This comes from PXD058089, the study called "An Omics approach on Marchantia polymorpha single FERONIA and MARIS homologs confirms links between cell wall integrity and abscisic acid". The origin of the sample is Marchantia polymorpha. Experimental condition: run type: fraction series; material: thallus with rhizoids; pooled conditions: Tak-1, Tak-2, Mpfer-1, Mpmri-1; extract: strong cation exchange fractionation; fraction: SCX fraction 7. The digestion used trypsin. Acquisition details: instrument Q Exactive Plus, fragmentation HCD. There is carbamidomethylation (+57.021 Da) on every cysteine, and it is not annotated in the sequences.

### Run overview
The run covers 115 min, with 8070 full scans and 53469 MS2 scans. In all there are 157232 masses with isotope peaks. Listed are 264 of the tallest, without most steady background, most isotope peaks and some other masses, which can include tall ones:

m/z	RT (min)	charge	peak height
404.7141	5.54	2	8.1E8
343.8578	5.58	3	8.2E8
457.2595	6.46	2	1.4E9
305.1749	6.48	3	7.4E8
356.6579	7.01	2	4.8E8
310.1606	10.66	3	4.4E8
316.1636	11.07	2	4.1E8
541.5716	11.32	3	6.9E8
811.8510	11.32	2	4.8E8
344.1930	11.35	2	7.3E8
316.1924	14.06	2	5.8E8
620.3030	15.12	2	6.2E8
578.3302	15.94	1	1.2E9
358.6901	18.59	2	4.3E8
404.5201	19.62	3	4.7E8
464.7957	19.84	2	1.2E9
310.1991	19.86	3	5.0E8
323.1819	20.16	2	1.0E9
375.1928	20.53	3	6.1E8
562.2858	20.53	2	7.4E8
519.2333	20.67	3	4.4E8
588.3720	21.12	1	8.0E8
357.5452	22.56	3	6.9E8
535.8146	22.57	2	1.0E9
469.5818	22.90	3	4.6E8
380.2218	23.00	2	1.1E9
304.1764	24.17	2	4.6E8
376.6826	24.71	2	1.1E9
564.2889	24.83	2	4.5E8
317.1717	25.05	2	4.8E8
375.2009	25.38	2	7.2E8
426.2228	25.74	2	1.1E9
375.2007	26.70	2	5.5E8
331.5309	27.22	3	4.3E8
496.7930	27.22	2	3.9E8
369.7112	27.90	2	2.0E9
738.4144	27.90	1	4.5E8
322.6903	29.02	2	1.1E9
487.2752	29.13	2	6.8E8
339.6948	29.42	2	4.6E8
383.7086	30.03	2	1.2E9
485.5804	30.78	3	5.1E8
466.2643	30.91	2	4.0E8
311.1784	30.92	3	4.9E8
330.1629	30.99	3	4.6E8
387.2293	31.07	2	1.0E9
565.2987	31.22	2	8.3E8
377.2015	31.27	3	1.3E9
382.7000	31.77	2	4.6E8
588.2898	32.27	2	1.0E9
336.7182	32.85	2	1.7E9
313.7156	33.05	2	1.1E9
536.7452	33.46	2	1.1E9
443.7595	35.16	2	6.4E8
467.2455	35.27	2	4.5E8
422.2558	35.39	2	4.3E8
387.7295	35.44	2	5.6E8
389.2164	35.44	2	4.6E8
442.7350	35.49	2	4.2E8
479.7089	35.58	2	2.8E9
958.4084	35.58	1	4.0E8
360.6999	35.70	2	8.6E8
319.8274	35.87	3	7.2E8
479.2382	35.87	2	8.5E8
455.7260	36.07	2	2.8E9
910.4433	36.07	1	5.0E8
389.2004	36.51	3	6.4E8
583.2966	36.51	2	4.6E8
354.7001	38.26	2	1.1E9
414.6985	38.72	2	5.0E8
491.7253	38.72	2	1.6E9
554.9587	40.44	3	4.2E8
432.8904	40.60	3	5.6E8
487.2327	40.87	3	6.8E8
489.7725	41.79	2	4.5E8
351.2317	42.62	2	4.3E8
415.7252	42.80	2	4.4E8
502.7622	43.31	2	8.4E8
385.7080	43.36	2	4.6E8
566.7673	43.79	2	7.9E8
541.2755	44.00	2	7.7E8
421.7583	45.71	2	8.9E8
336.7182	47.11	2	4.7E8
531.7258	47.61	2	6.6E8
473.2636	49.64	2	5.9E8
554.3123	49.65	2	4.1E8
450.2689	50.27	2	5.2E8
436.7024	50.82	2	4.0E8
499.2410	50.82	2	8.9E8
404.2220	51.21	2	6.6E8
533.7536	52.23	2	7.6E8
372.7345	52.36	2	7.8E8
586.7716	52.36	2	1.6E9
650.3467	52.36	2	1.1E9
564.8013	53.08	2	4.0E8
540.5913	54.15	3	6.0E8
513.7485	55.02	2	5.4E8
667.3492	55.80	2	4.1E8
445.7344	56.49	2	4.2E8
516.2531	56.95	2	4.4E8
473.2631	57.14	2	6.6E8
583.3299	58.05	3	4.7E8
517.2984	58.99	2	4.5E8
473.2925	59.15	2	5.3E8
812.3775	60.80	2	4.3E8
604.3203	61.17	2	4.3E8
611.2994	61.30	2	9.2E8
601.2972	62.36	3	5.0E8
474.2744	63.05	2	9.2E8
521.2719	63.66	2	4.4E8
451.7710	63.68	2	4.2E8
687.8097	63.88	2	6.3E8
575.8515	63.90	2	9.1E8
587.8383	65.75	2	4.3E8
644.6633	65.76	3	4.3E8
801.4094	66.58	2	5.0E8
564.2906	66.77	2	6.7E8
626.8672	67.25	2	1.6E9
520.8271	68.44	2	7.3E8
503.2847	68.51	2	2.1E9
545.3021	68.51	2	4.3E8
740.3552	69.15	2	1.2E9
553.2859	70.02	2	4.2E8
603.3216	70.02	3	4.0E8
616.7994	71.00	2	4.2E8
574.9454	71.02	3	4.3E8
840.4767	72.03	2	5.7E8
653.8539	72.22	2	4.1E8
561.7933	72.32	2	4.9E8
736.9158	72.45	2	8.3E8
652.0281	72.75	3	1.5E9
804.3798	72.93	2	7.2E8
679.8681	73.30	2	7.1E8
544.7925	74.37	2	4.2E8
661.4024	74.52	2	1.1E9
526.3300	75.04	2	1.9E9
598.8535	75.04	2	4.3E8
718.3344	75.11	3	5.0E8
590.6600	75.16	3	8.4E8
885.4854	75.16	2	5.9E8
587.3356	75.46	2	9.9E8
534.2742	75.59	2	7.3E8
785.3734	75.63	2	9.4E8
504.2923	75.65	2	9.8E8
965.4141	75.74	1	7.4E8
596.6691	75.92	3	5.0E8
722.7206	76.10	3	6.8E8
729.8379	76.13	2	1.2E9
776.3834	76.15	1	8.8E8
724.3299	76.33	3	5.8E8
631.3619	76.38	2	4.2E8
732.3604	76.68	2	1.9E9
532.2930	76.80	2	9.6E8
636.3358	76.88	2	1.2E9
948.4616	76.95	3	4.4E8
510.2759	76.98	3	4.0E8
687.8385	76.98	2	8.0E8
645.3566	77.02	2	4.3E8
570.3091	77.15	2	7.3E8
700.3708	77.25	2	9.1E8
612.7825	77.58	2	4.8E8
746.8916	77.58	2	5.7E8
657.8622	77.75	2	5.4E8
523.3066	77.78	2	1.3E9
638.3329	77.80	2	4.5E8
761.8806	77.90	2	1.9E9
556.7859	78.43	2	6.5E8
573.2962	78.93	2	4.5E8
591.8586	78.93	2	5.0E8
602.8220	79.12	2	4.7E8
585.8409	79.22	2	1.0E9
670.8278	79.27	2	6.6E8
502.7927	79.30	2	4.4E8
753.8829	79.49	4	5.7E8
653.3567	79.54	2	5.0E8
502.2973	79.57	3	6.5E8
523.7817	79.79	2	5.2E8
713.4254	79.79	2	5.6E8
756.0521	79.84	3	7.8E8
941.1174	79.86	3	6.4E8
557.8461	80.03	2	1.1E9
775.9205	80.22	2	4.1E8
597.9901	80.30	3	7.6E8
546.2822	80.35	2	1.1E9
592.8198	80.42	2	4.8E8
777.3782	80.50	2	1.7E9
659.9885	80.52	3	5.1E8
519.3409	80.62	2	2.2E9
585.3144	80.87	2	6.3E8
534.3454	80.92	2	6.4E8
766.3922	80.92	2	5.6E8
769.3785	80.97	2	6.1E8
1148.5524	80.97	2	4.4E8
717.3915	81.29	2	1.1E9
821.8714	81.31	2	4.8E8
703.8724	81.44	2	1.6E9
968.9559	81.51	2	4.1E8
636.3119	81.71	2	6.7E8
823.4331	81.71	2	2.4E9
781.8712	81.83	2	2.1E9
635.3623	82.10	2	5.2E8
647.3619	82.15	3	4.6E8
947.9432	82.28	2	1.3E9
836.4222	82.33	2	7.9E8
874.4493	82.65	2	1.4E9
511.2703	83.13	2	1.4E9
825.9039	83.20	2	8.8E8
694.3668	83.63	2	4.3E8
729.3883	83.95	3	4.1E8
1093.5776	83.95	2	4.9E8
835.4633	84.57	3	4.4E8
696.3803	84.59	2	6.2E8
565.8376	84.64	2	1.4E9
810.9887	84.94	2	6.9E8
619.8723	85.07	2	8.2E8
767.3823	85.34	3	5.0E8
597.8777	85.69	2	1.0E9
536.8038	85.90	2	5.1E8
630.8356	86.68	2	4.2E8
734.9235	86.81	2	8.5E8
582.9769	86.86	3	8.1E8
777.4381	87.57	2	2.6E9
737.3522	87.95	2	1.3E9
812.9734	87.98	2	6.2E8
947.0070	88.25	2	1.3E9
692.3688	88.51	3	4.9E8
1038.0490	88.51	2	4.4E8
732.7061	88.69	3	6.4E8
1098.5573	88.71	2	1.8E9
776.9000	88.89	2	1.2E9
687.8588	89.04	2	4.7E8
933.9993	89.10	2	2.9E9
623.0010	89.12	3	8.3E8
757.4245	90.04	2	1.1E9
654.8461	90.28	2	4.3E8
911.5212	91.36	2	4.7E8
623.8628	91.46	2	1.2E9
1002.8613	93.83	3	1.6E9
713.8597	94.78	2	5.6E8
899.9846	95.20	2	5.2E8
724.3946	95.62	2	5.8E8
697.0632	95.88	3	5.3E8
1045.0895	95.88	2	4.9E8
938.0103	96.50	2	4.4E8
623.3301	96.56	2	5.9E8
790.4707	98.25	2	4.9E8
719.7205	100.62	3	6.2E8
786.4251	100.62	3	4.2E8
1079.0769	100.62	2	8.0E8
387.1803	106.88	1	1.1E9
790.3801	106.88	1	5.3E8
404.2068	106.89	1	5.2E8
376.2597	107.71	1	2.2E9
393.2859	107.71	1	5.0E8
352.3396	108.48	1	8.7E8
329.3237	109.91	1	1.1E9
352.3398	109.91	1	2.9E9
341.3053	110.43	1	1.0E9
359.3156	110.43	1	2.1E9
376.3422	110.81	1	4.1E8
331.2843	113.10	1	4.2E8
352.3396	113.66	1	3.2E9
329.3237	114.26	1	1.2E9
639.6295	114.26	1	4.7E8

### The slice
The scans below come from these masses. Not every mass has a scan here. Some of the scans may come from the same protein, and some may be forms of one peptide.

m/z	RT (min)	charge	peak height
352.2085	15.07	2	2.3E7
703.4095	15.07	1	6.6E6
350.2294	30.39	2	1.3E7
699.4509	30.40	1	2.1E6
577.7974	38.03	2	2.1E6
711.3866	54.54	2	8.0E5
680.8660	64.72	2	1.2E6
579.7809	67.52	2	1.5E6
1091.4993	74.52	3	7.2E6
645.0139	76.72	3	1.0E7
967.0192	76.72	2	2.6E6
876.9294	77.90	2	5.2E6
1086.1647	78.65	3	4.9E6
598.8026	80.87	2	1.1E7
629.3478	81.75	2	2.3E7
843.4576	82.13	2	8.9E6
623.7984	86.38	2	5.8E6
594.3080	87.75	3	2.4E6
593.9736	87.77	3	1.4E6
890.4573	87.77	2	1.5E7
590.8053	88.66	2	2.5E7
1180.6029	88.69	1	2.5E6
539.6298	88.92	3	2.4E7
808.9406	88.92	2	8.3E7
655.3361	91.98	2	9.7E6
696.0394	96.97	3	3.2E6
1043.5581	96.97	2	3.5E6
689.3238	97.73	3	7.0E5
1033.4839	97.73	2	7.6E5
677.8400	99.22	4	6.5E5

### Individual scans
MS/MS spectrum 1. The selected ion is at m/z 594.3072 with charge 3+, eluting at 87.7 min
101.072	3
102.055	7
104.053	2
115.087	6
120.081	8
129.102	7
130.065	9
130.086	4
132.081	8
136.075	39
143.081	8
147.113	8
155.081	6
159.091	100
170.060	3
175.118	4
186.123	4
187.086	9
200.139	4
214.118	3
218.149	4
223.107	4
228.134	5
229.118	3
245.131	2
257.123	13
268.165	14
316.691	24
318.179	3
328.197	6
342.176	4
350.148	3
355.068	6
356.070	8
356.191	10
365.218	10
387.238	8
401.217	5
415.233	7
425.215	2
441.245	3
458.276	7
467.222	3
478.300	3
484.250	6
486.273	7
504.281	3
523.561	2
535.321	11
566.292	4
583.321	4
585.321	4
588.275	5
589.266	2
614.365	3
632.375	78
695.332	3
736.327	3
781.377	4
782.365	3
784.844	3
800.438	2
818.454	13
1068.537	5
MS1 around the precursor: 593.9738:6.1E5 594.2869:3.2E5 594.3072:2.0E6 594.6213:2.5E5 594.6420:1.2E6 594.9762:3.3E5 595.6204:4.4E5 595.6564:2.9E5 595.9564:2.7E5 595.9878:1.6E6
Interpreted peaks: y1 (147.113), y2 (218.149), y3 (365.218), y4 (478.300), y5 (535.321), y5²⁺ (268.165), y6 (632.375), y6²⁺ (316.691), y7 (818.454), y9 (1068.537), b2 (143.081), b3 (257.123), b4 (356.191), b5 (484.250), b6 (583.321), y1-H2O (129.102), y1-NH3 (130.086), y2-H2O (200.139), y7-NH3²⁺ (401.217), b5-NH3 (467.222), b6-NH3 (566.292), b7-NH3 (695.332), b8-H2O (781.377), b8-NH3 (782.365), a2 (115.087), a4 (328.197), int(PG) (155.081), int(NV-CO) (186.123), int(NV) (214.118), int(VQ) (228.134), int(VE) (229.118), int(GLF) (318.179), int(NVQ) (342.176), int(YW) (350.148), int(PGLF) (415.233), int(NVQV) (441.245), int(PGLFA) (486.273), imm(Q) (101.072), imm(E) (102.055), imm(F) (120.081), imm(Y) (136.075), imm(W) (159.091)
Call: AANVQVESYWPGLFAK via the M+1 peak - very strong
Source protein: 60S acidic ribosomal protein P1 (AXG93_1275s1220, A0A176VN31)

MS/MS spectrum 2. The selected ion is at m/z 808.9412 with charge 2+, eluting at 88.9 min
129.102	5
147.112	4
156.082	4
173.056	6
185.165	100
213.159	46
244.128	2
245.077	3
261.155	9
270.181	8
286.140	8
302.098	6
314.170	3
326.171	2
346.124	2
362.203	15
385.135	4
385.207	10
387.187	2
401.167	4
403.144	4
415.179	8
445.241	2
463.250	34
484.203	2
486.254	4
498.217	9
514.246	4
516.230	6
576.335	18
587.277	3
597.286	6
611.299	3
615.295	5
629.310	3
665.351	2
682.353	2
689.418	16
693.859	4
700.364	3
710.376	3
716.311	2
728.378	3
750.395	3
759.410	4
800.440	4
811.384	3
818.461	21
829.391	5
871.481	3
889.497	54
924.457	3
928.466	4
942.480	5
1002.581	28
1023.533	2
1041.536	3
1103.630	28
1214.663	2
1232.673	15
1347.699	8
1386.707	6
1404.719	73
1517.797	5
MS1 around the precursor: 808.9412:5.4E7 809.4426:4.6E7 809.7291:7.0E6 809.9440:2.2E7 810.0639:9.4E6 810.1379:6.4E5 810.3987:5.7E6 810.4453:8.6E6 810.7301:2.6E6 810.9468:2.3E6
Interpreted peaks: y1 (147.112), y2 (261.155), y3 (362.203), y4 (463.250), y5 (576.335), y6 (689.418), y7 (818.461), y8 (889.497), y9 (1002.581), y10 (1103.630), y11 (1232.673), y12 (1347.699), y13 (1404.719), y14 (1517.797), y14²⁺ (759.410), b2 (213.159), b3 (270.181), b4 (385.207), b5 (514.246), b6 (615.295), b7 (728.378), b9 (928.466), b10 (1041.536), y1-H2O (129.102), y2-NH3 (244.128), y4-H2O (445.241), y8-H2O (871.481), y11-H2O (1214.663), y12-H2O²⁺ (665.351), y13-H2O (1386.707), y13-H2O²⁺ (693.859), y14-H2O²⁺ (750.395), b6-H2O (597.286), b7-H2O (710.376), b10-H2O (1023.533), a2 (185.165), a5 (486.254), int(GD) (173.056), int(DE) (245.077), int(LGD) (286.140), int(GDE) (302.098), int(LAE) (314.170), int(DET) (346.124), int(GDET) (403.144), int(LGDE) (415.179)
Call: VLGDETLAELLTTNK - very strong
Source protein: Rubisco LSMT substrate-binding domain-containing protein (AXG93_4876s1110, A0A176WC59)

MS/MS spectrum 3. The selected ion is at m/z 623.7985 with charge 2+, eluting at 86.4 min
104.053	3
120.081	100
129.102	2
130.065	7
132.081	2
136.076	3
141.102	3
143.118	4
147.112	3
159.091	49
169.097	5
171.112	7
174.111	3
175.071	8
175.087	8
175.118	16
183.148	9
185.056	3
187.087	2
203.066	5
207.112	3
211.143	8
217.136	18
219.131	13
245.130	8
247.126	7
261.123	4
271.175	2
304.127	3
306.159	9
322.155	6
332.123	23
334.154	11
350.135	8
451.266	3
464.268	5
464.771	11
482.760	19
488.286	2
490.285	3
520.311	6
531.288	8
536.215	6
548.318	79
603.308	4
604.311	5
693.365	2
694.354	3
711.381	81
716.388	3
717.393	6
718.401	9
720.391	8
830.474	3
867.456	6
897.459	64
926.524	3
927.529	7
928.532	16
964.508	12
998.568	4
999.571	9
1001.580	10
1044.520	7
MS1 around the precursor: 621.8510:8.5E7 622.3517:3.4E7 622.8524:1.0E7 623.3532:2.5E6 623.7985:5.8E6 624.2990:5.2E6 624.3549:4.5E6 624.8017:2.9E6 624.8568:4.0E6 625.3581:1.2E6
Interpreted peaks: y1 (175.118), y3 (451.266), y4 (548.318), y5 (711.381), y6 (897.459), y7 (1044.520), b2 (203.066), b3 (350.135), b4 (536.215), y2-NH3 (271.175), y4-NH3 (531.288), y5-NH3 (694.354), b2-H2O (185.056), b3-H2O (332.123), a2 (175.071), int(YP) (261.123), int(FW-CO) (306.159), int(FW) (334.154), imm(F) (120.081), imm(Y) (136.076), imm(W) (159.091)
Call: DSFWYPYIR - very strong
Source protein: Rubisco LSMT substrate-binding domain-containing protein (AXG93_4876s1110, A0A176WC59)
Further peaks fit a co-eluting peptide: IGLPFAEPYLK/2 at m/z 624.36, with y1 (147.112), b2 (171.112), y4 (520.311), y6 (720.391), y7 (867.456), y8 (964.508)

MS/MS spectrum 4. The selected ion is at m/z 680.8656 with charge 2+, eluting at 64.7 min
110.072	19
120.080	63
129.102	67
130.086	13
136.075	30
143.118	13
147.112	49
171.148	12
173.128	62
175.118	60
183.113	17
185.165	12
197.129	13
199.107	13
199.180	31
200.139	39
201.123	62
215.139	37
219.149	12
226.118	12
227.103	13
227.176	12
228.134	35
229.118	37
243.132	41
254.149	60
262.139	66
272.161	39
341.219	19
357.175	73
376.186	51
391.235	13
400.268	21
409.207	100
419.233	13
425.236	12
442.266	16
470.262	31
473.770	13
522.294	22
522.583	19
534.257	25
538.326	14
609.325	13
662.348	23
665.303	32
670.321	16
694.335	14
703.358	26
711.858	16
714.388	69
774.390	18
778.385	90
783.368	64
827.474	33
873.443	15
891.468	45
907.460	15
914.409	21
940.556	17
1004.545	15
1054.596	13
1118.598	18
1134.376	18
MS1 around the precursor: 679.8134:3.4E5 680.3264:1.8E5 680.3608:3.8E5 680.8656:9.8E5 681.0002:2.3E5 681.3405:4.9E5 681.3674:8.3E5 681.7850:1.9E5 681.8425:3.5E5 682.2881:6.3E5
Interpreted peaks: y1 (175.118), y5 (665.303), y6 (778.385), y7 (891.468), y8 (1004.545), y9 (1118.598), b2 (243.132), b3 (357.175), b4 (470.262), y6-CH4SO (714.388), y7-CH4SO (827.474), y8-CH4SO (940.556), y9-CH4SO (1054.596), a2 (215.139), a4 (442.266), int(NLI) (341.219)
Call: LENLILNM[+15.9949]QTR - very strong
Source protein: Cytochrome P450 (AXG93_2407s1080, A0A176W401)

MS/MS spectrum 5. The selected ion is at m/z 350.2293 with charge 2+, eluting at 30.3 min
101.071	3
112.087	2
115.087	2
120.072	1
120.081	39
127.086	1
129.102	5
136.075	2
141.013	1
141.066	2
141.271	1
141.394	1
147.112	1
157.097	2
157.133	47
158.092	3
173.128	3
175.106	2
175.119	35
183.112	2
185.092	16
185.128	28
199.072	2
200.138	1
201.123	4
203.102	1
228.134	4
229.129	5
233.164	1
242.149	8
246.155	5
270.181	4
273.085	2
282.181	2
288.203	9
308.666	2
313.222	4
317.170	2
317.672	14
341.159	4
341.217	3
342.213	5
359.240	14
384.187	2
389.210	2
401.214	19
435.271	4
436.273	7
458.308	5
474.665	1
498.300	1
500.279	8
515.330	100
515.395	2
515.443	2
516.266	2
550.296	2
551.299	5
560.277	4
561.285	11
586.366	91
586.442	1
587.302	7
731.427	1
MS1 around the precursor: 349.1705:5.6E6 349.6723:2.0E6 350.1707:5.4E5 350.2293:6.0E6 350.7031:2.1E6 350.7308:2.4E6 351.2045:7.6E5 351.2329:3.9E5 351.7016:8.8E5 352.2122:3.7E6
Interpreted peaks: y1 (175.119), y2 (246.155), y3 (359.240), y4 (458.308), y5 (515.330), y6 (586.366), b2 (185.128), b3 (242.149), b4 (341.217), y1-NH3 (158.092), y2-NH3 (229.129), y3-NH3 (342.213), y5-NH3 (498.300), a2 (157.133), a4 (313.222), int(GV-CO) (129.102), int(GV) (157.097), int(AGV) (228.134), int(GVI) (270.181), imm(R-NH3) (112.087)
Call: IAGVIAR - very strong
Source protein: ACT domain-containing protein (AXG93_1335s1440, A0A176W859)

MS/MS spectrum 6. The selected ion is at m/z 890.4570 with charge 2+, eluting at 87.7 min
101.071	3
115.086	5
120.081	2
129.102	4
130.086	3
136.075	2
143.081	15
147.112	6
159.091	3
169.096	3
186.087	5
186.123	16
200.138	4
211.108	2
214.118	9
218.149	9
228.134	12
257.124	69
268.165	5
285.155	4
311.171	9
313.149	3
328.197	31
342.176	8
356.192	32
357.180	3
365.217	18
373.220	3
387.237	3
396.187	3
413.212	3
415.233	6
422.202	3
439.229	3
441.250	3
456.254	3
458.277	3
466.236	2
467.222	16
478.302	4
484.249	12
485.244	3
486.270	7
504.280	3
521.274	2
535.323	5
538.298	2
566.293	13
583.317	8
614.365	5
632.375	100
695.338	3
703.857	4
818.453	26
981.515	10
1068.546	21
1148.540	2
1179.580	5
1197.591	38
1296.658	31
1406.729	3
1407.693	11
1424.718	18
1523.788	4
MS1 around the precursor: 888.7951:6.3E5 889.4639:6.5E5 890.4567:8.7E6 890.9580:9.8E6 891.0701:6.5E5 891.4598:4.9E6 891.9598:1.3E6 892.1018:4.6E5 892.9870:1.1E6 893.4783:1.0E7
Interpreted peaks: y1 (147.112), y2 (218.149), y3 (365.217), y4 (478.302), y5 (535.323), y6 (632.375), y7 (818.453), y8 (981.515), y9 (1068.546), y10 (1197.591), y11 (1296.658), y12 (1424.718), y13 (1523.788), b2 (143.081), b3 (257.124), b4 (356.192), b5 (484.249), b6 (583.317), b10 (1148.540), y1-H2O (129.102), y1-NH3 (130.086), y2-H2O (200.138), y10-H2O (1179.580), y12-NH3 (1407.693), y12-H2O²⁺ (703.857), b5-H2O (466.236), b5-NH3 (467.222), b6-NH3 (566.293), b7-NH3 (695.338), a2 (115.086), a4 (328.197), a5 (456.254), int(AN) (186.087), int(NV-CO) (186.123), int(NV) (214.118), int(VQ) (228.134), int(PGL) (268.165), int(ANV) (285.155), int(NVQ) (342.176), int(ANVQ) (413.212), int(PGLF) (415.233), int(PGLFA) (486.270), imm(Q) (101.071), imm(F) (120.081), imm(Y) (136.075), imm(W) (159.091)
Call: AANVQVESYWPGLFAK - very strong
Source protein: 60S acidic ribosomal protein P1 (AXG93_1275s1220, A0A176VN31)

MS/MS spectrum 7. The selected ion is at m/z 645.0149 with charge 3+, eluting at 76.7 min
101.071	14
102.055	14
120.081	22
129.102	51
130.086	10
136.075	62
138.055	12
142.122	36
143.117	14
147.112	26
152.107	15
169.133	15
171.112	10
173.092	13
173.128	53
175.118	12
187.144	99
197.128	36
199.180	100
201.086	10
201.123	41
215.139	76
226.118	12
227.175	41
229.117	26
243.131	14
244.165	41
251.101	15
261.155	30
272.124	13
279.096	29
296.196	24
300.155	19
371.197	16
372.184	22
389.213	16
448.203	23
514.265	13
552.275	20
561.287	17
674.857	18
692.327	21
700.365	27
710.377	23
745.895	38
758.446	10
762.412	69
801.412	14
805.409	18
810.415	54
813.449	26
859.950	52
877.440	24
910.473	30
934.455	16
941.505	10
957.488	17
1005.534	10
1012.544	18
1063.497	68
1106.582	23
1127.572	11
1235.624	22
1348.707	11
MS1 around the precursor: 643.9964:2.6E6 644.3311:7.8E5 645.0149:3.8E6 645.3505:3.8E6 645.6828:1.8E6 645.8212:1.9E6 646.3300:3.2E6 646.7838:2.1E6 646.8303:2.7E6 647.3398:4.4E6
Interpreted peaks: y1 (147.112), y2 (261.155), y3 (389.213), y4 (552.275), y6 (762.412), y7 (877.440), y8 (1005.534), y9 (1106.582), y10 (1235.624), y11 (1348.707), y11²⁺ (674.857), y12²⁺ (710.377), y13²⁺ (745.895), y14²⁺ (810.415), y15²⁺ (859.950), y16²⁺ (910.473), b2 (215.139), y1-H2O (129.102), y1-NH3 (130.086), y3-NH3 (372.184), y14-H2O²⁺ (801.412), b2-H2O (197.128), b3-H2O (296.196), a2 (187.144), int(EA-CO) (173.092), int(TV-CO) (173.128), int(EA) (201.086), int(TV) (201.123), int(VE) (229.117), int(LE) (243.131), int(EAA) (272.124), int(VEA) (300.155), imm(Q) (101.071), imm(E) (102.055), imm(Y) (136.075)
Call: LTVEAALETKDPLYQNK - very strong
Source protein: Rubisco LSMT substrate-binding domain-containing protein (AXG93_4876s1110, A0A176WC59)
Further peaks fit a co-eluting peptide: YDAQISVFGYK/2 at m/z 645.82, with b2 (279.096), y4 (514.265), y6 (700.365), y7 (813.449), y8 (941.505), y9 (1012.544), y10 (1127.572)

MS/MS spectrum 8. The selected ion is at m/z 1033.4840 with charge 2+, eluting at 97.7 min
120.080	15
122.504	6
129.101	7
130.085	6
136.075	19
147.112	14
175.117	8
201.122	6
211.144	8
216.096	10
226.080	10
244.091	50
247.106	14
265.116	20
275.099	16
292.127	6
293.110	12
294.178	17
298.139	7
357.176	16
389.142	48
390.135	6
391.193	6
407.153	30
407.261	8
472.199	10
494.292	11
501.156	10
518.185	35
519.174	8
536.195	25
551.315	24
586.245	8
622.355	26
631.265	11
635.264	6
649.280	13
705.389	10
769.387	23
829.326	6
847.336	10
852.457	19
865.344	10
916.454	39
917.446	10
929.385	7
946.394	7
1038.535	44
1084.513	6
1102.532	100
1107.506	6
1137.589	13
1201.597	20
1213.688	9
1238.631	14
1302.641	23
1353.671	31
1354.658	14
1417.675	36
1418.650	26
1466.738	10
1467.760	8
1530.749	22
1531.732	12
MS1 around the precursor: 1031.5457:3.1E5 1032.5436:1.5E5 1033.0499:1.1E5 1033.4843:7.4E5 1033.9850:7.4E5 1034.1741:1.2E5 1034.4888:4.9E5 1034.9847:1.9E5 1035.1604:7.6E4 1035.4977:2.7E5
Interpreted peaks: y1 (147.112), y2 (294.178), y3 (407.261), y4 (494.292), y5 (551.315), y6 (622.355), y7 (769.387), y8 (916.454), y9 (1102.532), y10 (1201.597), y11 (1302.641), y12 (1417.675), y13 (1530.749), b2 (293.110), b3 (407.153), b4 (536.195), b5 (649.280), b7 (865.344), y1-H2O (129.101), y1-NH3 (130.085), y7-CH4SO (705.389), y8-CH4SO (852.457), y9-CH4SO (1038.535), y9-H2O (1084.513), y12-CH4SO (1353.671), b2-H2O (275.099), b3-H2O (389.142), b4-H2O (518.185), b4-NH3 (519.174), b5-H2O (631.265), b7-H2O (847.336), a2 (265.116), int(TV) (201.122), int(AGS) (216.096), int(NE-H2O) (226.080), int(NE) (244.091), int(NEL) (357.176), int(NELD) (472.199), imm(F) (120.080), imm(Y) (136.075)
Call: EYNELDTVWFM[+15.9949]AGSLFK - very strong
Source protein: Rubisco LSMT substrate-binding domain-containing protein (AXG93_4876s1110, A0A176WC59)

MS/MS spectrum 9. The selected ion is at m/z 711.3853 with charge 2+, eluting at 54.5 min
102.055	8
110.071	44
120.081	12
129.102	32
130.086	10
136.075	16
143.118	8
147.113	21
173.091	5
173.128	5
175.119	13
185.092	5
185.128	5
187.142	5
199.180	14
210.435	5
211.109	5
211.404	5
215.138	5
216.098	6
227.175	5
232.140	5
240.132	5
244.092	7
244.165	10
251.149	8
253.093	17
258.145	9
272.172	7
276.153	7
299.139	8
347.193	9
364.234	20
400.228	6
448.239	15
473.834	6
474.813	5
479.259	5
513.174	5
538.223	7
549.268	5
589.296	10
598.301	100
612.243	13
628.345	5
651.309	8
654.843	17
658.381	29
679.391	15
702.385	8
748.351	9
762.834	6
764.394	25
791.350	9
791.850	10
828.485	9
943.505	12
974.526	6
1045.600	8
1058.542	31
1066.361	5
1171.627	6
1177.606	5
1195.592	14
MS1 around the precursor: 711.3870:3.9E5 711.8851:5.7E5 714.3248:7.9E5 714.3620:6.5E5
Interpreted peaks: y1 (147.113), y2 (276.153), y3 (347.193), y4 (448.239), y6 (658.381), y8 (828.485), y9 (943.505), y10 (1058.542), y11 (1195.592), y11²⁺ (598.301), y12²⁺ (654.843), b2 (227.175), b3 (364.234), b4 (479.259), b6 (651.309), b7 (764.394), b9 (974.526), y1-H2O (129.102), y1-NH3 (130.086), y2-H2O (258.145), y11-H2O²⁺ (589.296), a2 (199.180), parent-H2O²⁺ (702.385), int(TA) (173.091), int(IT-CO) (187.142), int(IT) (215.138), int(LH) (251.149), int(HD) (253.093), imm(E) (102.055), imm(H) (110.071)
Call: ILHDDGIPITAEK - very strong
Source protein: 60S acidic ribosomal protein P1 (AXG93_1275s1220, A0A176VN31)

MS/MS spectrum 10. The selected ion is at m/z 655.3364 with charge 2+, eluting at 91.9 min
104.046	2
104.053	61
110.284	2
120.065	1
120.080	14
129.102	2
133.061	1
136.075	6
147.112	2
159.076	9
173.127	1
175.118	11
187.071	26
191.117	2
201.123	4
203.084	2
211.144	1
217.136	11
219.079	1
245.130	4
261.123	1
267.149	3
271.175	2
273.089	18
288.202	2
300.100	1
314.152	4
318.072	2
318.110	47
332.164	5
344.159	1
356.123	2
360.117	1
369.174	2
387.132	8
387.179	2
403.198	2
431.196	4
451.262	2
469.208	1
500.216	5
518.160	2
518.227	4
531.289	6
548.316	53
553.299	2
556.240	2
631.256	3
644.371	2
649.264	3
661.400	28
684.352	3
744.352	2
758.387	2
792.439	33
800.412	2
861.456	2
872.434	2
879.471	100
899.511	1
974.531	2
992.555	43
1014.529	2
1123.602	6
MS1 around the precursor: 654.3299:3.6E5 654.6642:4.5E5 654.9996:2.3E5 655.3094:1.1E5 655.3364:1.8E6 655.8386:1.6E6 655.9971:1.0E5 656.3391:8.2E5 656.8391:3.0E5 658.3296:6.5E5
Interpreted peaks: y1 (175.118), y2 (288.202), y3 (451.262), y4 (548.316), y5 (661.400), y6 (792.439), y7 (879.471), y8 (992.555), y9 (1123.602), b2 (187.071), b3 (318.110), b4 (431.196), b5 (518.227), b6 (649.264), y2-NH3 (271.175), y4-NH3 (531.289), y5-NH3 (644.371), y7-H2O (861.456), y9-H2O²⁺ (553.299), b3-H2O (300.100), b5-H2O (500.216), b6-H2O (631.256), a2 (159.076), a4 (403.198), int(LS-CO) (173.127), int(LS) (201.123), int(AM) (203.084), int(LP) (211.144), int(ML-CO) (217.136), int(SM) (219.079), int(ML) (245.130), int(PY) (261.123), int(MLS-H2O) (314.152), int(MLS) (332.164), imm(M) (104.053), imm(Y) (136.075)
Call: DAMLSMLPYLR - very strong
Source protein: Rubisco LSMT substrate-binding domain-containing protein (AXG93_4876s1110, A0A176WC59)

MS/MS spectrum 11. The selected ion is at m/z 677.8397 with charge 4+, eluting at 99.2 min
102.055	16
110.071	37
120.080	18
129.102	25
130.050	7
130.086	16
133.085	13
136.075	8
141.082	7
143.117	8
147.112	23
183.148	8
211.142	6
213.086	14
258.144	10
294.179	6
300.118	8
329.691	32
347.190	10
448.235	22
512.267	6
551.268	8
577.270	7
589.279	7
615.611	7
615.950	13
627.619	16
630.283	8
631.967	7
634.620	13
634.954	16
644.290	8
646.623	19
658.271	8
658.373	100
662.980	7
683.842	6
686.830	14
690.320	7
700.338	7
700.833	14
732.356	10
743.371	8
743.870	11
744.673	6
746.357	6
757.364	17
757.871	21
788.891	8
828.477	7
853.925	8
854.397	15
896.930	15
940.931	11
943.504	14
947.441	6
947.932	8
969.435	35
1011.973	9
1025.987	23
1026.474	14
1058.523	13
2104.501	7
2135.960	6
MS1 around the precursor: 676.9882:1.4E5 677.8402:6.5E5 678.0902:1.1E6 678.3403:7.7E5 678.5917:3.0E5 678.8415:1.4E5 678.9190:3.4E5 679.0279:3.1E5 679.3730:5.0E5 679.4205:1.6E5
Compared with scan 9, the neutral mass is about 1286.57 Da heavier. Shared peaks include that scan's y1, y3, y4, y6, y8, y9 and y10.
Interpreted peaks: y1 (147.112), y3 (347.190), y4 (448.235), y6 (658.373), y6²⁺ (329.691), y8 (828.477), y9 (943.504), y10 (1058.523), b6 (589.279), b17²⁺ (940.931), b18²⁺ (969.435), b19²⁺ (1025.987), y1-H2O (129.102), y1-NH3 (130.086), y2-H2O (258.144), int(IP-CO) (183.148), int(IP) (211.142), int(PITAE) (512.267), imm(E) (102.055), imm(H) (110.071), imm(Y) (136.075)
Call: STSELAVTY[+79.9663]AALILHDDGIPITAEK - weak or STSELAVT[+79.9663]YAALILHDDGIPITAEK - very weak
These differ only in where the modification sits.
Source protein: 60S acidic ribosomal protein P1 (AXG93_1275s1220, A0A176VN31), if the peptide is right

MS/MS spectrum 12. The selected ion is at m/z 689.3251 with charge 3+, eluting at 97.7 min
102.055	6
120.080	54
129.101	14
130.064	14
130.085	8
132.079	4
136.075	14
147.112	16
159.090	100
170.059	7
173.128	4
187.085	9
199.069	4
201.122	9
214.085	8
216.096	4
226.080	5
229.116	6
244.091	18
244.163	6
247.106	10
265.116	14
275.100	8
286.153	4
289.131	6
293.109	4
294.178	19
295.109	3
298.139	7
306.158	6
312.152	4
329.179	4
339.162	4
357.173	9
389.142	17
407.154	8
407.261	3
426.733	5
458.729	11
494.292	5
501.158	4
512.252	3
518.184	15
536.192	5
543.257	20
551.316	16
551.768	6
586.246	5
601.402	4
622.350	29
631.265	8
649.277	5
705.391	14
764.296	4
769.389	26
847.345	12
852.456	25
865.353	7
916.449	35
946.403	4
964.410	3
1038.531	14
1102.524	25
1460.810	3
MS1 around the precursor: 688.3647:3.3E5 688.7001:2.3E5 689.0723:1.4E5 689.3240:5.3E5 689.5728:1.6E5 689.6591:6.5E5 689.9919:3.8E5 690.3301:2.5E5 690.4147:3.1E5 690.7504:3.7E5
The same neutral mass as scan 8, in a different charge state and at about the same time. The peaks in common include that scan's y2, y3, y4, y5, y6, y7, y8 and y9.
Interpreted peaks: y1 (147.112), y2 (294.178), y3 (407.261), y4 (494.292), y5 (551.316), y6 (622.350), y7 (769.389), y8 (916.449), y8²⁺ (458.729), y9 (1102.524), y9²⁺ (551.768), b2 (293.109), b3 (407.154), b4 (536.192), b5 (649.277), b6 (764.296), b7 (865.353), b8 (964.410), y1-H2O (129.101), y1-NH3 (130.085), y7-CH4SO (705.391), y8-CH4SO (852.456), y8-CH4SO²⁺ (426.733), y9-CH4SO (1038.531), y9-NH3²⁺ (543.257), b2-H2O (275.100), b3-H2O (389.142), b4-H2O (518.184), b5-H2O (631.265), b7-H2O (847.345), b8-H2O (946.403), a1 (102.055), a2 (265.116), int(TV-CO) (173.128), int(TV) (201.122), int(AGS) (216.096), int(NE-H2O) (226.080), int(LD) (229.116), int(NE) (244.091), int(VW) (286.153), int(FM[+15.9949]) (295.109), int(AGSL) (329.179), int(NEL-H2O) (339.162), int(NEL) (357.173), imm(F) (120.080), imm(Y) (136.075), imm(W) (159.090)
Call: EYNELDTVWFM[+15.9949]AGSLFK - very strong
Source protein: Rubisco LSMT substrate-binding domain-containing protein (AXG93_4876s1110, A0A176WC59)

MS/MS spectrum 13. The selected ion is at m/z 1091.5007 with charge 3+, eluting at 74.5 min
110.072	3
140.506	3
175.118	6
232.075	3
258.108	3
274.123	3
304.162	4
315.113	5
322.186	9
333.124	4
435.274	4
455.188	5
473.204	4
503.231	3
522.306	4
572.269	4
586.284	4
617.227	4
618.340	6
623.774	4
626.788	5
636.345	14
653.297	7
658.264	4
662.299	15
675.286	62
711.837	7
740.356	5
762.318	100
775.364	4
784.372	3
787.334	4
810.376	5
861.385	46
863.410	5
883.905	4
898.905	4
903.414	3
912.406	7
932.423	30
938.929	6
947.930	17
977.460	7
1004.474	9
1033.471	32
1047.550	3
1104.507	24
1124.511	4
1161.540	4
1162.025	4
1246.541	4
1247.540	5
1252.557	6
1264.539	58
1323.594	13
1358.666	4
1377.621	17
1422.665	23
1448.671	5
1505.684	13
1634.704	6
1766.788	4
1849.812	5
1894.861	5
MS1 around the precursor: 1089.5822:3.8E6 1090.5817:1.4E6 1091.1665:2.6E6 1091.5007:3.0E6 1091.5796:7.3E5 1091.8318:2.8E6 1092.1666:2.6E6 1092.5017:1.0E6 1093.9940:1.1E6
Interpreted peaks: y1 (175.118), y2 (304.162), y5 (675.286), y6 (762.318), y7 (861.385), y8 (932.423), y9 (1033.471), y10 (1104.507), y11 (1264.539), y12 (1377.621), y13 (1448.671), y14 (1505.684), y15 (1634.704), y18 (1849.812), b3 (322.186), b4 (435.274), b5 (522.306), b6 (636.345), b9 (977.460), b10 (1124.511), b11 (1252.557), b11²⁺ (626.788), b12 (1323.594), b12²⁺ (662.299), b13 (1422.665), b13²⁺ (711.837), b14²⁺ (740.356), b17 (1766.788), b17²⁺ (883.905), b18²⁺ (912.406), b19 (1894.861), b19²⁺ (947.930), b20²⁺ (1004.474), y5-NH3 (658.264), y11-H2O (1246.541), y11-H2O²⁺ (623.774), b6-H2O (618.340), b12-H2O²⁺ (653.297), b13-CH4SO (1358.666), b16-H2O²⁺ (810.376), b18-H2O²⁺ (903.414), b19-H2O²⁺ (938.929), b23-H2O²⁺ (1161.540), b23-NH3²⁺ (1162.025), int(CA) (232.075), int(AEG) (258.108), int(IC) (274.123), int(CAT-H2O) (315.113), int(CAT) (333.124), imm(H) (110.072), y11-H2O 13C (1247.540)
Call: LAHISNPEDM[+15.9949]QAVGSAEGAICATAVSPCNER via the M+1 peak - very strong
Source protein: Rubisco LSMT substrate-binding domain-containing protein (AXG93_4876s1110, A0A176WC59)

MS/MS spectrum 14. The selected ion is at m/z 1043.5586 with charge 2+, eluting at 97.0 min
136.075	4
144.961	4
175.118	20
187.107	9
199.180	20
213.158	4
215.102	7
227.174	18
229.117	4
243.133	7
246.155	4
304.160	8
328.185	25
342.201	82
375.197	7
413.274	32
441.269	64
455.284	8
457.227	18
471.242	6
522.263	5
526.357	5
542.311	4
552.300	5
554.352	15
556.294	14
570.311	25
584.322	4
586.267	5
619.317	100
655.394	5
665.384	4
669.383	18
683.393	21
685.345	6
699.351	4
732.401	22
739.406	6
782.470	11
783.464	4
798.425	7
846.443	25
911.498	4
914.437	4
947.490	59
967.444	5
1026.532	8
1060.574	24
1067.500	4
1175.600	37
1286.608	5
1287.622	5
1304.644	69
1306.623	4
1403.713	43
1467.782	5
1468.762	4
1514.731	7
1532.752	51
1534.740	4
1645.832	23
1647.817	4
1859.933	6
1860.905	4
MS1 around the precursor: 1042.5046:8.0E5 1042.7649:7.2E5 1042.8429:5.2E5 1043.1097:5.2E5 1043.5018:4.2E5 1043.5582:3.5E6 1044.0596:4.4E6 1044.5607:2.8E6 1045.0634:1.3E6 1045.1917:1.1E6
Interpreted peaks: y1 (175.118), y2 (304.160), y3 (375.197), y4 (522.263), y5 (619.317), y6 (732.401), y7 (846.443), y8 (947.490), y9 (1060.574), y10 (1175.600), y11 (1304.644), y12 (1403.713), y13 (1532.752), y14 (1645.832), y16 (1859.933), b2 (227.174), b3 (342.201), b4 (441.269), b5 (554.352), b6 (683.393), b7 (782.470), b8 (911.498), b9 (1026.532), b13 (1467.782), y11-NH3 (1287.622), y13-H2O (1514.731), b6-H2O (665.384), a2 (199.180), a4 (413.274), a5 (526.357), int(DV-CO) (187.107), int(VI) (213.158), int(DV) (215.102), int(ID) (229.117), int(IE) (243.133), int(IDV) (328.185), int(DVIE) (457.227), int(IEVE) (471.242)
Call: LIDVIEVEDITNLPFAER - very strong
Source protein: ACT domain-containing protein (AXG93_1335s1440, A0A176W859)

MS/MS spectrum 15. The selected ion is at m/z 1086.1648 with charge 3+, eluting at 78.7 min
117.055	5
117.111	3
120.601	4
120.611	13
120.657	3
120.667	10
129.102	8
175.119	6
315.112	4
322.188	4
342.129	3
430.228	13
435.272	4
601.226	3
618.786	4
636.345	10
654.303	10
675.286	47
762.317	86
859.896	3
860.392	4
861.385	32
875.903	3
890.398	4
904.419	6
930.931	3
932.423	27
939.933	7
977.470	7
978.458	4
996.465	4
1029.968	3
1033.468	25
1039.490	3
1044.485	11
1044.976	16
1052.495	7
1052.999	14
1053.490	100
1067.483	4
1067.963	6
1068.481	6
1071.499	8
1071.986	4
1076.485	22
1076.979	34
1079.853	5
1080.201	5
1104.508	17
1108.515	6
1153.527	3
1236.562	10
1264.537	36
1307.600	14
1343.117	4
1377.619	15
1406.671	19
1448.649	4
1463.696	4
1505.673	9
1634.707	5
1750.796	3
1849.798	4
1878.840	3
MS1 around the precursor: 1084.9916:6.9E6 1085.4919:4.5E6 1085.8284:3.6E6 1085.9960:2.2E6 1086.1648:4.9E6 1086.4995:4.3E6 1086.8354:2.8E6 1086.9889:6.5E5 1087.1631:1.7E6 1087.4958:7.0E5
Interpreted peaks: y1 (175.119), y5 (675.286), y6 (762.317), y7 (861.385), y8 (932.423), y9 (1033.468), y10 (1104.508), y11 (1264.537), y12 (1377.619), y13 (1448.649), y14 (1505.673), y15 (1634.707), y18 (1849.798), b3 (322.188), b4 (435.272), b6 (636.345), b9 (977.470), b10 (1108.515), b11 (1236.562), b11²⁺ (618.786), b12 (1307.600), b12²⁺ (654.303), b13 (1406.671), b14 (1463.696), b17 (1750.796), b17²⁺ (875.903), b18²⁺ (904.419), b19 (1878.840), b19²⁺ (939.933), b20²⁺ (996.465), b21²⁺ (1076.485), b19-H2O²⁺ (930.931), b21-H2O²⁺ (1067.483), b23-H2O²⁺ (1153.527), int(PED) (342.129), int(PEDMQ) (601.226), b21²⁺ 13C (1076.979)
Call: LAHISNPEDMQAVGSAEGAICATAVSPCNER via the M+1 peak - very strong
Source protein: Rubisco LSMT substrate-binding domain-containing protein (AXG93_4876s1110, A0A176WC59)

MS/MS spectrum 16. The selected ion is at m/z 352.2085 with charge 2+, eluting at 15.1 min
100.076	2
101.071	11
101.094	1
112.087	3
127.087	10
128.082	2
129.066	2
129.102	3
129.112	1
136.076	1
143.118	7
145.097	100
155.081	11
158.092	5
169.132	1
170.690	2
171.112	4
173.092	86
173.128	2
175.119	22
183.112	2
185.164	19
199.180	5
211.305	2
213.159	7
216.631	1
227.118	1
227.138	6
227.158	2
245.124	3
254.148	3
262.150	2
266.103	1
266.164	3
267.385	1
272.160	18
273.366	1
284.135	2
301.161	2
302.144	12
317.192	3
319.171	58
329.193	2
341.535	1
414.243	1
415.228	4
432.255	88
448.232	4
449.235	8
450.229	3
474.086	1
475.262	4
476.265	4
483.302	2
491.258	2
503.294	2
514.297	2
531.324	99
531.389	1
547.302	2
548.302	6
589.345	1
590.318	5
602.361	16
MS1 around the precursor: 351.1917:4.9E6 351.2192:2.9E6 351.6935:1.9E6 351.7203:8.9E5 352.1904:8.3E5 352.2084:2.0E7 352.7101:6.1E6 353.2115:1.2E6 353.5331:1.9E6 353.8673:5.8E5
Interpreted peaks: y1 (175.119), y2 (262.150), y3 (319.171), y4 (432.255), y4²⁺ (216.631), y5 (531.324), y5²⁺ (266.164), y6 (602.361), b2 (173.092), b3 (272.160), y1-NH3 (158.092), y2-NH3 (245.124), y3-H2O (301.161), y3-NH3 (302.144), y4-H2O (414.243), y4-NH3 (415.228), y5-NH3 (514.297), b2-H2O (155.081), b3-H2O (254.148), a2 (145.097), int(AV-CO) (143.118), int(AV) (171.112), int(VI-CO) (185.164), int(VI) (213.159), imm(R-NH3) (112.087), imm(R) (129.112)
Call: TAVIGSR - very strong
Source protein: ACT domain-containing protein (AXG93_1335s1440, A0A176W859)

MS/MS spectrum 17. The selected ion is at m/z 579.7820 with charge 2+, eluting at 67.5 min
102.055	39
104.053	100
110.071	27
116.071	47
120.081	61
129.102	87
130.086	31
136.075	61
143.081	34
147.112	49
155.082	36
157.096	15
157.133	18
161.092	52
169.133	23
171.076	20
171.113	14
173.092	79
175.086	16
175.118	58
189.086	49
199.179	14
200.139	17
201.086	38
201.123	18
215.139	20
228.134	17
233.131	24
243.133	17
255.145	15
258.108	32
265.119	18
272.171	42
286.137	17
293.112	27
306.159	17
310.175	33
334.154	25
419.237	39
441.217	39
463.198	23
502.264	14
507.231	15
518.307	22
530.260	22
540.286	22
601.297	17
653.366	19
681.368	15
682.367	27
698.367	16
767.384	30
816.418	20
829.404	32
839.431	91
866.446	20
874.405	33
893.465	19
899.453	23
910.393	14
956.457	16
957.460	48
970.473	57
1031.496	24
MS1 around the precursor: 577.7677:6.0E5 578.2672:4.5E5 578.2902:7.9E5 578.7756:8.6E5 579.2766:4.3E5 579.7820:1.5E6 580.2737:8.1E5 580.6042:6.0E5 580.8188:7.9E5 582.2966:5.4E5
Interpreted peaks: y1 (147.112), y2 (310.175), y3 (441.217), y4 (540.286), y5 (653.366), y7 (839.431), y8 (970.473), b2 (189.086), y1-H2O (129.102), y1-NH3 (130.086), b2-H2O (171.076), a2 (161.092), imm(E) (102.055), imm(M) (104.053), imm(Y) (136.075)
Call: STMGELVMYK - very strong
Source protein: Cytochrome P450 (AXG93_2407s1080, A0A176W401)
Further peaks fit a co-eluting peptide: AEGAM[+15.9949]YVFPR/2 at m/z 578.78, with y1 (175.118), b2 (201.086), b3 (258.108), y2 (272.171), y3 (419.237), y4 (518.307), y5 (681.368), y8 (956.457)

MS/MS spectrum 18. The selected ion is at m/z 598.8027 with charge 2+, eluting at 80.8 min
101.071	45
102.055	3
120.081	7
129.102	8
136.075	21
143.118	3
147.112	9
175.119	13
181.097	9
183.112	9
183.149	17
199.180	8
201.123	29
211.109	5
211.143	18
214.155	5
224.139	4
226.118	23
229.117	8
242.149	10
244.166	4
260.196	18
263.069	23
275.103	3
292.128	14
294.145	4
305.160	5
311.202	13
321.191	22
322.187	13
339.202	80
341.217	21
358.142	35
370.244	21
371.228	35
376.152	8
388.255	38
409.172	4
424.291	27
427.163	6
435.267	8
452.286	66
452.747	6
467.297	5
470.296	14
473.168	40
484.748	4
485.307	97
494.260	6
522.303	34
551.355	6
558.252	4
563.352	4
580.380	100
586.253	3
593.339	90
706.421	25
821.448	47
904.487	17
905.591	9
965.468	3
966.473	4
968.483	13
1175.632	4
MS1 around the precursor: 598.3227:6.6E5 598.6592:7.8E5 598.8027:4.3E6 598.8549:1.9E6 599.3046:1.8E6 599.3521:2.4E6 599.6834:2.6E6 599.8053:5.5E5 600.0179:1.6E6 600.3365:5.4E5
Interpreted peaks: y1 (175.119), y2 (322.187), y3 (435.267), y4 (522.303), y5 (593.339), y6 (706.421), y7 (821.448), y8 (968.483), y8²⁺ (484.748), b2 (229.117), b3 (376.152), y2-NH3 (305.160), y8-CH4SO (904.487), y8-CH4SO²⁺ (452.747), b2-H2O (211.109), b3-H2O (358.142), b4-H2O (473.168), b5-H2O (586.253), a1 (102.055), a2 (201.123), imm(F) (120.081)
Call: EVM[+15.9949]DIASIFR - very strong
Source protein: ACT domain-containing protein (AXG93_1335s1440, A0A176W859)

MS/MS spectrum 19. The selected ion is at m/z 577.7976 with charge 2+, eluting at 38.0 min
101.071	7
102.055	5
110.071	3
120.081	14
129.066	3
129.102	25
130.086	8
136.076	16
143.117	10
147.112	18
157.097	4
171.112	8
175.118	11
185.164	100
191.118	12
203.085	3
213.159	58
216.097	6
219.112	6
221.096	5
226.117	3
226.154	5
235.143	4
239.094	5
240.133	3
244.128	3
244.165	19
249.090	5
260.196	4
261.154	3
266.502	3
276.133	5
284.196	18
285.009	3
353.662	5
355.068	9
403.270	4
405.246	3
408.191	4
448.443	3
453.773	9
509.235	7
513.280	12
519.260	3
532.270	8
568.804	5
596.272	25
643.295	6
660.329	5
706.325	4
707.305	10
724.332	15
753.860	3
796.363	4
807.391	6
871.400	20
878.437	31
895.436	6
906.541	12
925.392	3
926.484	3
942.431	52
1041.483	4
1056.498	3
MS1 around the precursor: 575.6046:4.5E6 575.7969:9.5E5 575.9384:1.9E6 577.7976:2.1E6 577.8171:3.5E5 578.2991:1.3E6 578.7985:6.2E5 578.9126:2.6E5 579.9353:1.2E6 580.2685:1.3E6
Interpreted peaks: y1 (147.112), y2 (261.154), y3 (408.191), y4 (509.235), y5 (596.272), y6 (724.332), y7 (871.400), y8 (942.431), y9 (1041.483), b2 (213.159), b3 (284.196), y1-H2O (129.102), y1-NH3 (130.086), y2-NH3 (244.128), y5-CH4SO (532.270), y6-CH4SO (660.329), y6-H2O (706.325), y6-NH3 (707.305), y6-H2O²⁺ (353.662), y8-CH4SO (878.437), y8-NH3 (925.392), a2 (185.164), int(VA-CO) (143.117), int(VA) (171.112), int(AF-CO) (191.118), int(QS) (216.097), int(AF) (219.112), int(TM[+15.9949]-CO) (221.096), int(TM[+15.9949]) (249.090), int(FQ) (276.133), imm(Q) (101.071), imm(F) (120.081)
Call: LVAFQSTM[+15.9949]NK - very strong
Source protein: ACT domain-containing protein (AXG93_1335s1440, A0A176W859)

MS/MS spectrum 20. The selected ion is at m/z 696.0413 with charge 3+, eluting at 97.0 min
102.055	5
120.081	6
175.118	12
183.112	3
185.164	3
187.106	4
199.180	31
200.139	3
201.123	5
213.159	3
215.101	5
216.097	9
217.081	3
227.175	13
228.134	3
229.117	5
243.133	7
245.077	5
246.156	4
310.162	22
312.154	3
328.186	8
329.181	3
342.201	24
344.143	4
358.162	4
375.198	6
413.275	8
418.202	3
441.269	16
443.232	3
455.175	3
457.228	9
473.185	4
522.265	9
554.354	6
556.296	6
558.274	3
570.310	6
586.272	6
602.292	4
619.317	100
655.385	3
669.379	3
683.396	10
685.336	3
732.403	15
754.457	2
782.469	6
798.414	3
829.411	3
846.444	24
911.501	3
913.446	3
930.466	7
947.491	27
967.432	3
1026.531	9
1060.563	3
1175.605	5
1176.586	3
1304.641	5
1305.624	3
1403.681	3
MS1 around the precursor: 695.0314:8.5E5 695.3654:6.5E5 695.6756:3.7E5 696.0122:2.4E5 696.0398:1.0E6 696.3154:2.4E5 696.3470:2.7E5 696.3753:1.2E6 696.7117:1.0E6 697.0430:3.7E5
The same neutral mass as scan 14, at another charge and at about the same time. Shared peaks include that scan's y3, y4, y5, y6, y7, y8, y10 and y11.
Interpreted peaks: y1 (175.118), y3 (375.198), y4 (522.265), y5 (619.317), y5²⁺ (310.162), y6 (732.403), y7 (846.444), y8 (947.491), y10 (1175.605), y11 (1304.641), y16²⁺ (930.466), b2 (227.175), b3 (342.201), b4 (441.269), b5 (554.354), b6 (683.396), b7 (782.469), b8 (911.501), b9 (1026.531), y5-NH3 (602.292), y7-NH3 (829.411), a2 (199.180), a4 (413.275), int(VI-CO) (185.164), int(DV-CO) (187.106), int(NL-CO) (200.139), int(ID-CO) (201.123), int(VI) (213.159), int(DV) (215.101), int(TN) (216.097), int(ED-CO) (217.081), int(NL) (228.134), int(ID) (229.117), int(IE) (243.133), int(ED) (245.077), int(IDV) (328.186), int(ITN) (329.181), int(VED) (344.143), int(EVE) (358.162), int(DVIE) (457.228), int(EVED) (473.185), imm(E) (102.055), imm(F) (120.081)
Call: LIDVIEVEDITNLPFAER - very strong
Source protein: ACT domain-containing protein (AXG93_1335s1440, A0A176W859)

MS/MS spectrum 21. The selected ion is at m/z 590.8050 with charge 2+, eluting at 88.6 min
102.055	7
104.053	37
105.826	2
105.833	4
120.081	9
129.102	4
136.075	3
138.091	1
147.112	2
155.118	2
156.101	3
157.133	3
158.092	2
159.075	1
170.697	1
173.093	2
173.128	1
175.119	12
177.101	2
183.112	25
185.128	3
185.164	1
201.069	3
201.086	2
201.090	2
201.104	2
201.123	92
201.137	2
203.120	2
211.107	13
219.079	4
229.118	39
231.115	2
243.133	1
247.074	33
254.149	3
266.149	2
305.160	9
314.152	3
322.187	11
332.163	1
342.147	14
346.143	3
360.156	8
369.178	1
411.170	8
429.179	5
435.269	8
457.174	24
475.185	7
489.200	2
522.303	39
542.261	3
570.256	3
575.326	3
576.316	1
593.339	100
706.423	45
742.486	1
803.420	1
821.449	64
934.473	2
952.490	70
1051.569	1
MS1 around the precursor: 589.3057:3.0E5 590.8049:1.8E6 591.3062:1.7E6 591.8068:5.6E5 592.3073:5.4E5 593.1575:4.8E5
Relative to scan 18, this peptide measures about 16.00 Da lighter. The peaks in common include scan 18's b2, y1, y2, y3, y4, y5, y6 and y7. Moved by the same mass: that scan's b3 to 360.156, y8 to 952.490.
Interpreted peaks: y1 (175.119), y2 (322.187), y3 (435.269), y4 (522.303), y5 (593.339), y6 (706.423), y7 (821.449), y8 (952.490), b2 (229.118), b3 (360.156), b4 (475.185), y1-NH3 (158.092), y2-NH3 (305.160), y5-H2O (575.326), y5-NH3 (576.316), y8-H2O (934.473), b2-H2O (211.107), b3-H2O (342.147), b4-H2O (457.174), b5-H2O (570.256), a1 (102.055), a2 (201.123), a3 (332.163), int(IA-CO) (157.133), int(AS) (159.075), int(IA) (185.128), int(VM-CO) (203.120), int(MD-CO) (219.079), int(VM) (231.115), int(MD) (247.074), int(VMD) (346.143), imm(M) (104.053), imm(F) (120.081)
Call: EVMDIASIFR - very strong
Source protein: ACT domain-containing protein (AXG93_1335s1440, A0A176W859)

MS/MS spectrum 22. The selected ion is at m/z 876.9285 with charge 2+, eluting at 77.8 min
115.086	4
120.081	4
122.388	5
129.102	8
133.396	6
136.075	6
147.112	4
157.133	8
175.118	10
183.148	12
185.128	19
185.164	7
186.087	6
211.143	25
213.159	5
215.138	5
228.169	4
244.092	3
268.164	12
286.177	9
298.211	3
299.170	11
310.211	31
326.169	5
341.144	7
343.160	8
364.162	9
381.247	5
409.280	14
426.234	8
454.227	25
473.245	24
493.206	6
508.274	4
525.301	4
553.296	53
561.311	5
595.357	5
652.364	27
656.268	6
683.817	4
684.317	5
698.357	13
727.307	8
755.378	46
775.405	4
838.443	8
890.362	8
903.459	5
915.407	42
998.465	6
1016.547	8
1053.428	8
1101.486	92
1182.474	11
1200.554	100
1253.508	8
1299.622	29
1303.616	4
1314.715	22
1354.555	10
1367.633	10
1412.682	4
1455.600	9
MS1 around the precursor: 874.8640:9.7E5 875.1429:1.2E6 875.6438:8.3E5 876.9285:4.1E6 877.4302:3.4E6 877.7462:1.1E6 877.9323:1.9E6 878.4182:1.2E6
Interpreted peaks: y1 (175.118), y4 (473.245), y6 (698.357), y7 (755.378), y8 (915.407), y9 (1101.486), y10 (1200.554), y11 (1299.622), b3 (244.092), b4 (341.144), b5 (454.227), b6 (553.296), b7 (652.364), b8 (838.443), b9 (998.465), a5 (426.234), a6 (525.301), int(PL-CO) (183.148), int(LV-CO) (185.164), int(PL) (211.143), int(LV) (213.159), int(PLV) (310.211), int(DPL) (326.169), int(PLVV) (409.280), int(PLVVW) (595.357)
Call: AGDPLVVWCGPQPNSR - very strong
Source protein: Rubisco LSMT substrate-binding domain-containing protein (AXG93_4876s1110, A0A176WC59)
Further peaks fit a co-eluting peptide: IALTTAEYYAYECGK/2 at m/z 876.91, with y1 (147.112), b2 (185.128), b3 (298.211), y3 (364.162), y4 (493.206), y5 (656.268), y6 (727.307), y8 (1053.428), y9 (1182.474), y10 (1253.508), y11 (1354.555), y12 (1455.600)

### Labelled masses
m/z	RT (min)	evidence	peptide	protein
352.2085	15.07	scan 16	TAVIGSR	ACT domain-containing protein (A0A176W859)
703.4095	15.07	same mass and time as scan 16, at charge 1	TAVIGSR	ACT domain-containing protein (A0A176W859)
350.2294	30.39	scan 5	IAGVIAR	ACT domain-containing protein (A0A176W859)
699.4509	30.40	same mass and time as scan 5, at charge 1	IAGVIAR	ACT domain-containing protein (A0A176W859)
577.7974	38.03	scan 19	LVAFQSTM[+15.9949]NK	ACT domain-containing protein (A0A176W859)
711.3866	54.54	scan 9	ILHDDGIPITAEK	60S acidic ribosomal protein P1 (A0A176VN31)
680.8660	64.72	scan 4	LENLILNM[+15.9949]QTR	Cytochrome P450 (A0A176W401)
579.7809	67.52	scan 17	STMGELVMYK	Cytochrome P450 (A0A176W401)
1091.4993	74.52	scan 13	LAHISNPEDM[+15.9949]QAVGSAEGAICATAVSPCNER via the M+1 peak	Rubisco LSMT substrate-binding domain-containing protein (A0A176WC59)
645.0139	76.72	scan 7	LTVEAALETKDPLYQNK	Rubisco LSMT substrate-binding domain-containing protein (A0A176WC59)
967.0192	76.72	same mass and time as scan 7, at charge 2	LTVEAALETKDPLYQNK	Rubisco LSMT substrate-binding domain-containing protein (A0A176WC59)
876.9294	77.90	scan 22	AGDPLVVWCGPQPNSR	Rubisco LSMT substrate-binding domain-containing protein (A0A176WC59)
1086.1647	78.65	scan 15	LAHISNPEDMQAVGSAEGAICATAVSPCNER via the M+1 peak	Rubisco LSMT substrate-binding domain-containing protein (A0A176WC59)
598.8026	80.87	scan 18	EVM[+15.9949]DIASIFR	ACT domain-containing protein (A0A176W859)
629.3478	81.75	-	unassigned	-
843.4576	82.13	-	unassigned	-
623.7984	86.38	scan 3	DSFWYPYIR	Rubisco LSMT substrate-binding domain-containing protein (A0A176WC59)
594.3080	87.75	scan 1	AANVQVESYWPGLFAK via the M+1 peak	60S acidic ribosomal protein P1 (A0A176VN31)
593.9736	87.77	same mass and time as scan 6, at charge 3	AANVQVESYWPGLFAK	60S acidic ribosomal protein P1 (A0A176VN31)
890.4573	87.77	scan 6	AANVQVESYWPGLFAK	60S acidic ribosomal protein P1 (A0A176VN31)
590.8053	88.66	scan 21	EVMDIASIFR	ACT domain-containing protein (A0A176W859)
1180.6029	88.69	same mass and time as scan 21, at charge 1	EVMDIASIFR	ACT domain-containing protein (A0A176W859)
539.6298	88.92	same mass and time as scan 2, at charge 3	VLGDETLAELLTTNK	Rubisco LSMT substrate-binding domain-containing protein (A0A176WC59)
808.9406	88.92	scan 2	VLGDETLAELLTTNK	Rubisco LSMT substrate-binding domain-containing protein (A0A176WC59)
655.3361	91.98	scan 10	DAMLSMLPYLR	Rubisco LSMT substrate-binding domain-containing protein (A0A176WC59)
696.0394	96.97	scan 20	LIDVIEVEDITNLPFAER	ACT domain-containing protein (A0A176W859)
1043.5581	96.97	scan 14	LIDVIEVEDITNLPFAER	ACT domain-containing protein (A0A176W859)
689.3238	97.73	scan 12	EYNELDTVWFM[+15.9949]AGSLFK	Rubisco LSMT substrate-binding domain-containing protein (A0A176WC59)
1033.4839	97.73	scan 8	EYNELDTVWFM[+15.9949]AGSLFK	Rubisco LSMT substrate-binding domain-containing protein (A0A176WC59)
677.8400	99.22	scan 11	STSELAVTY[+79.9663]AALILHDDGIPITAEK (uncertain)	60S acidic ribosomal protein P1 (A0A176VN31), if the peptide is right

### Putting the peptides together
- Scans 1, 6 and 9: 2 peptides of 60S acidic ribosomal protein P1 (AXG93_1275s1220, A0A176VN31). These scans cover residues 14-26 and 33-48 of its 110 residues. Scan 11 may belong here too.
- Scans 2, 3, 7, 8, 10, 12, 13, 15 and 22: 7 peptides of Rubisco LSMT substrate-binding domain-containing protein (AXG93_4876s1110, A0A176WC59). These scans cover residues 169-183, 203-211, 258-274, 350-365, 382-398 and 422-463 of its 545 residues.
- Scans 4 and 17: 2 peptides of Cytochrome P450 (AXG93_2407s1080, A0A176W401). These scans cover residues 112-121 and 184-194 of its 530 residues.
- Scans 5, 14, 16, 18, 19, 20 and 21: 5 peptides of ACT domain-containing protein (AXG93_1335s1440, A0A176W859). These scans cover residues 107-113, 217-226, 248-254, 391-408 and 424-433 of its 496 residues.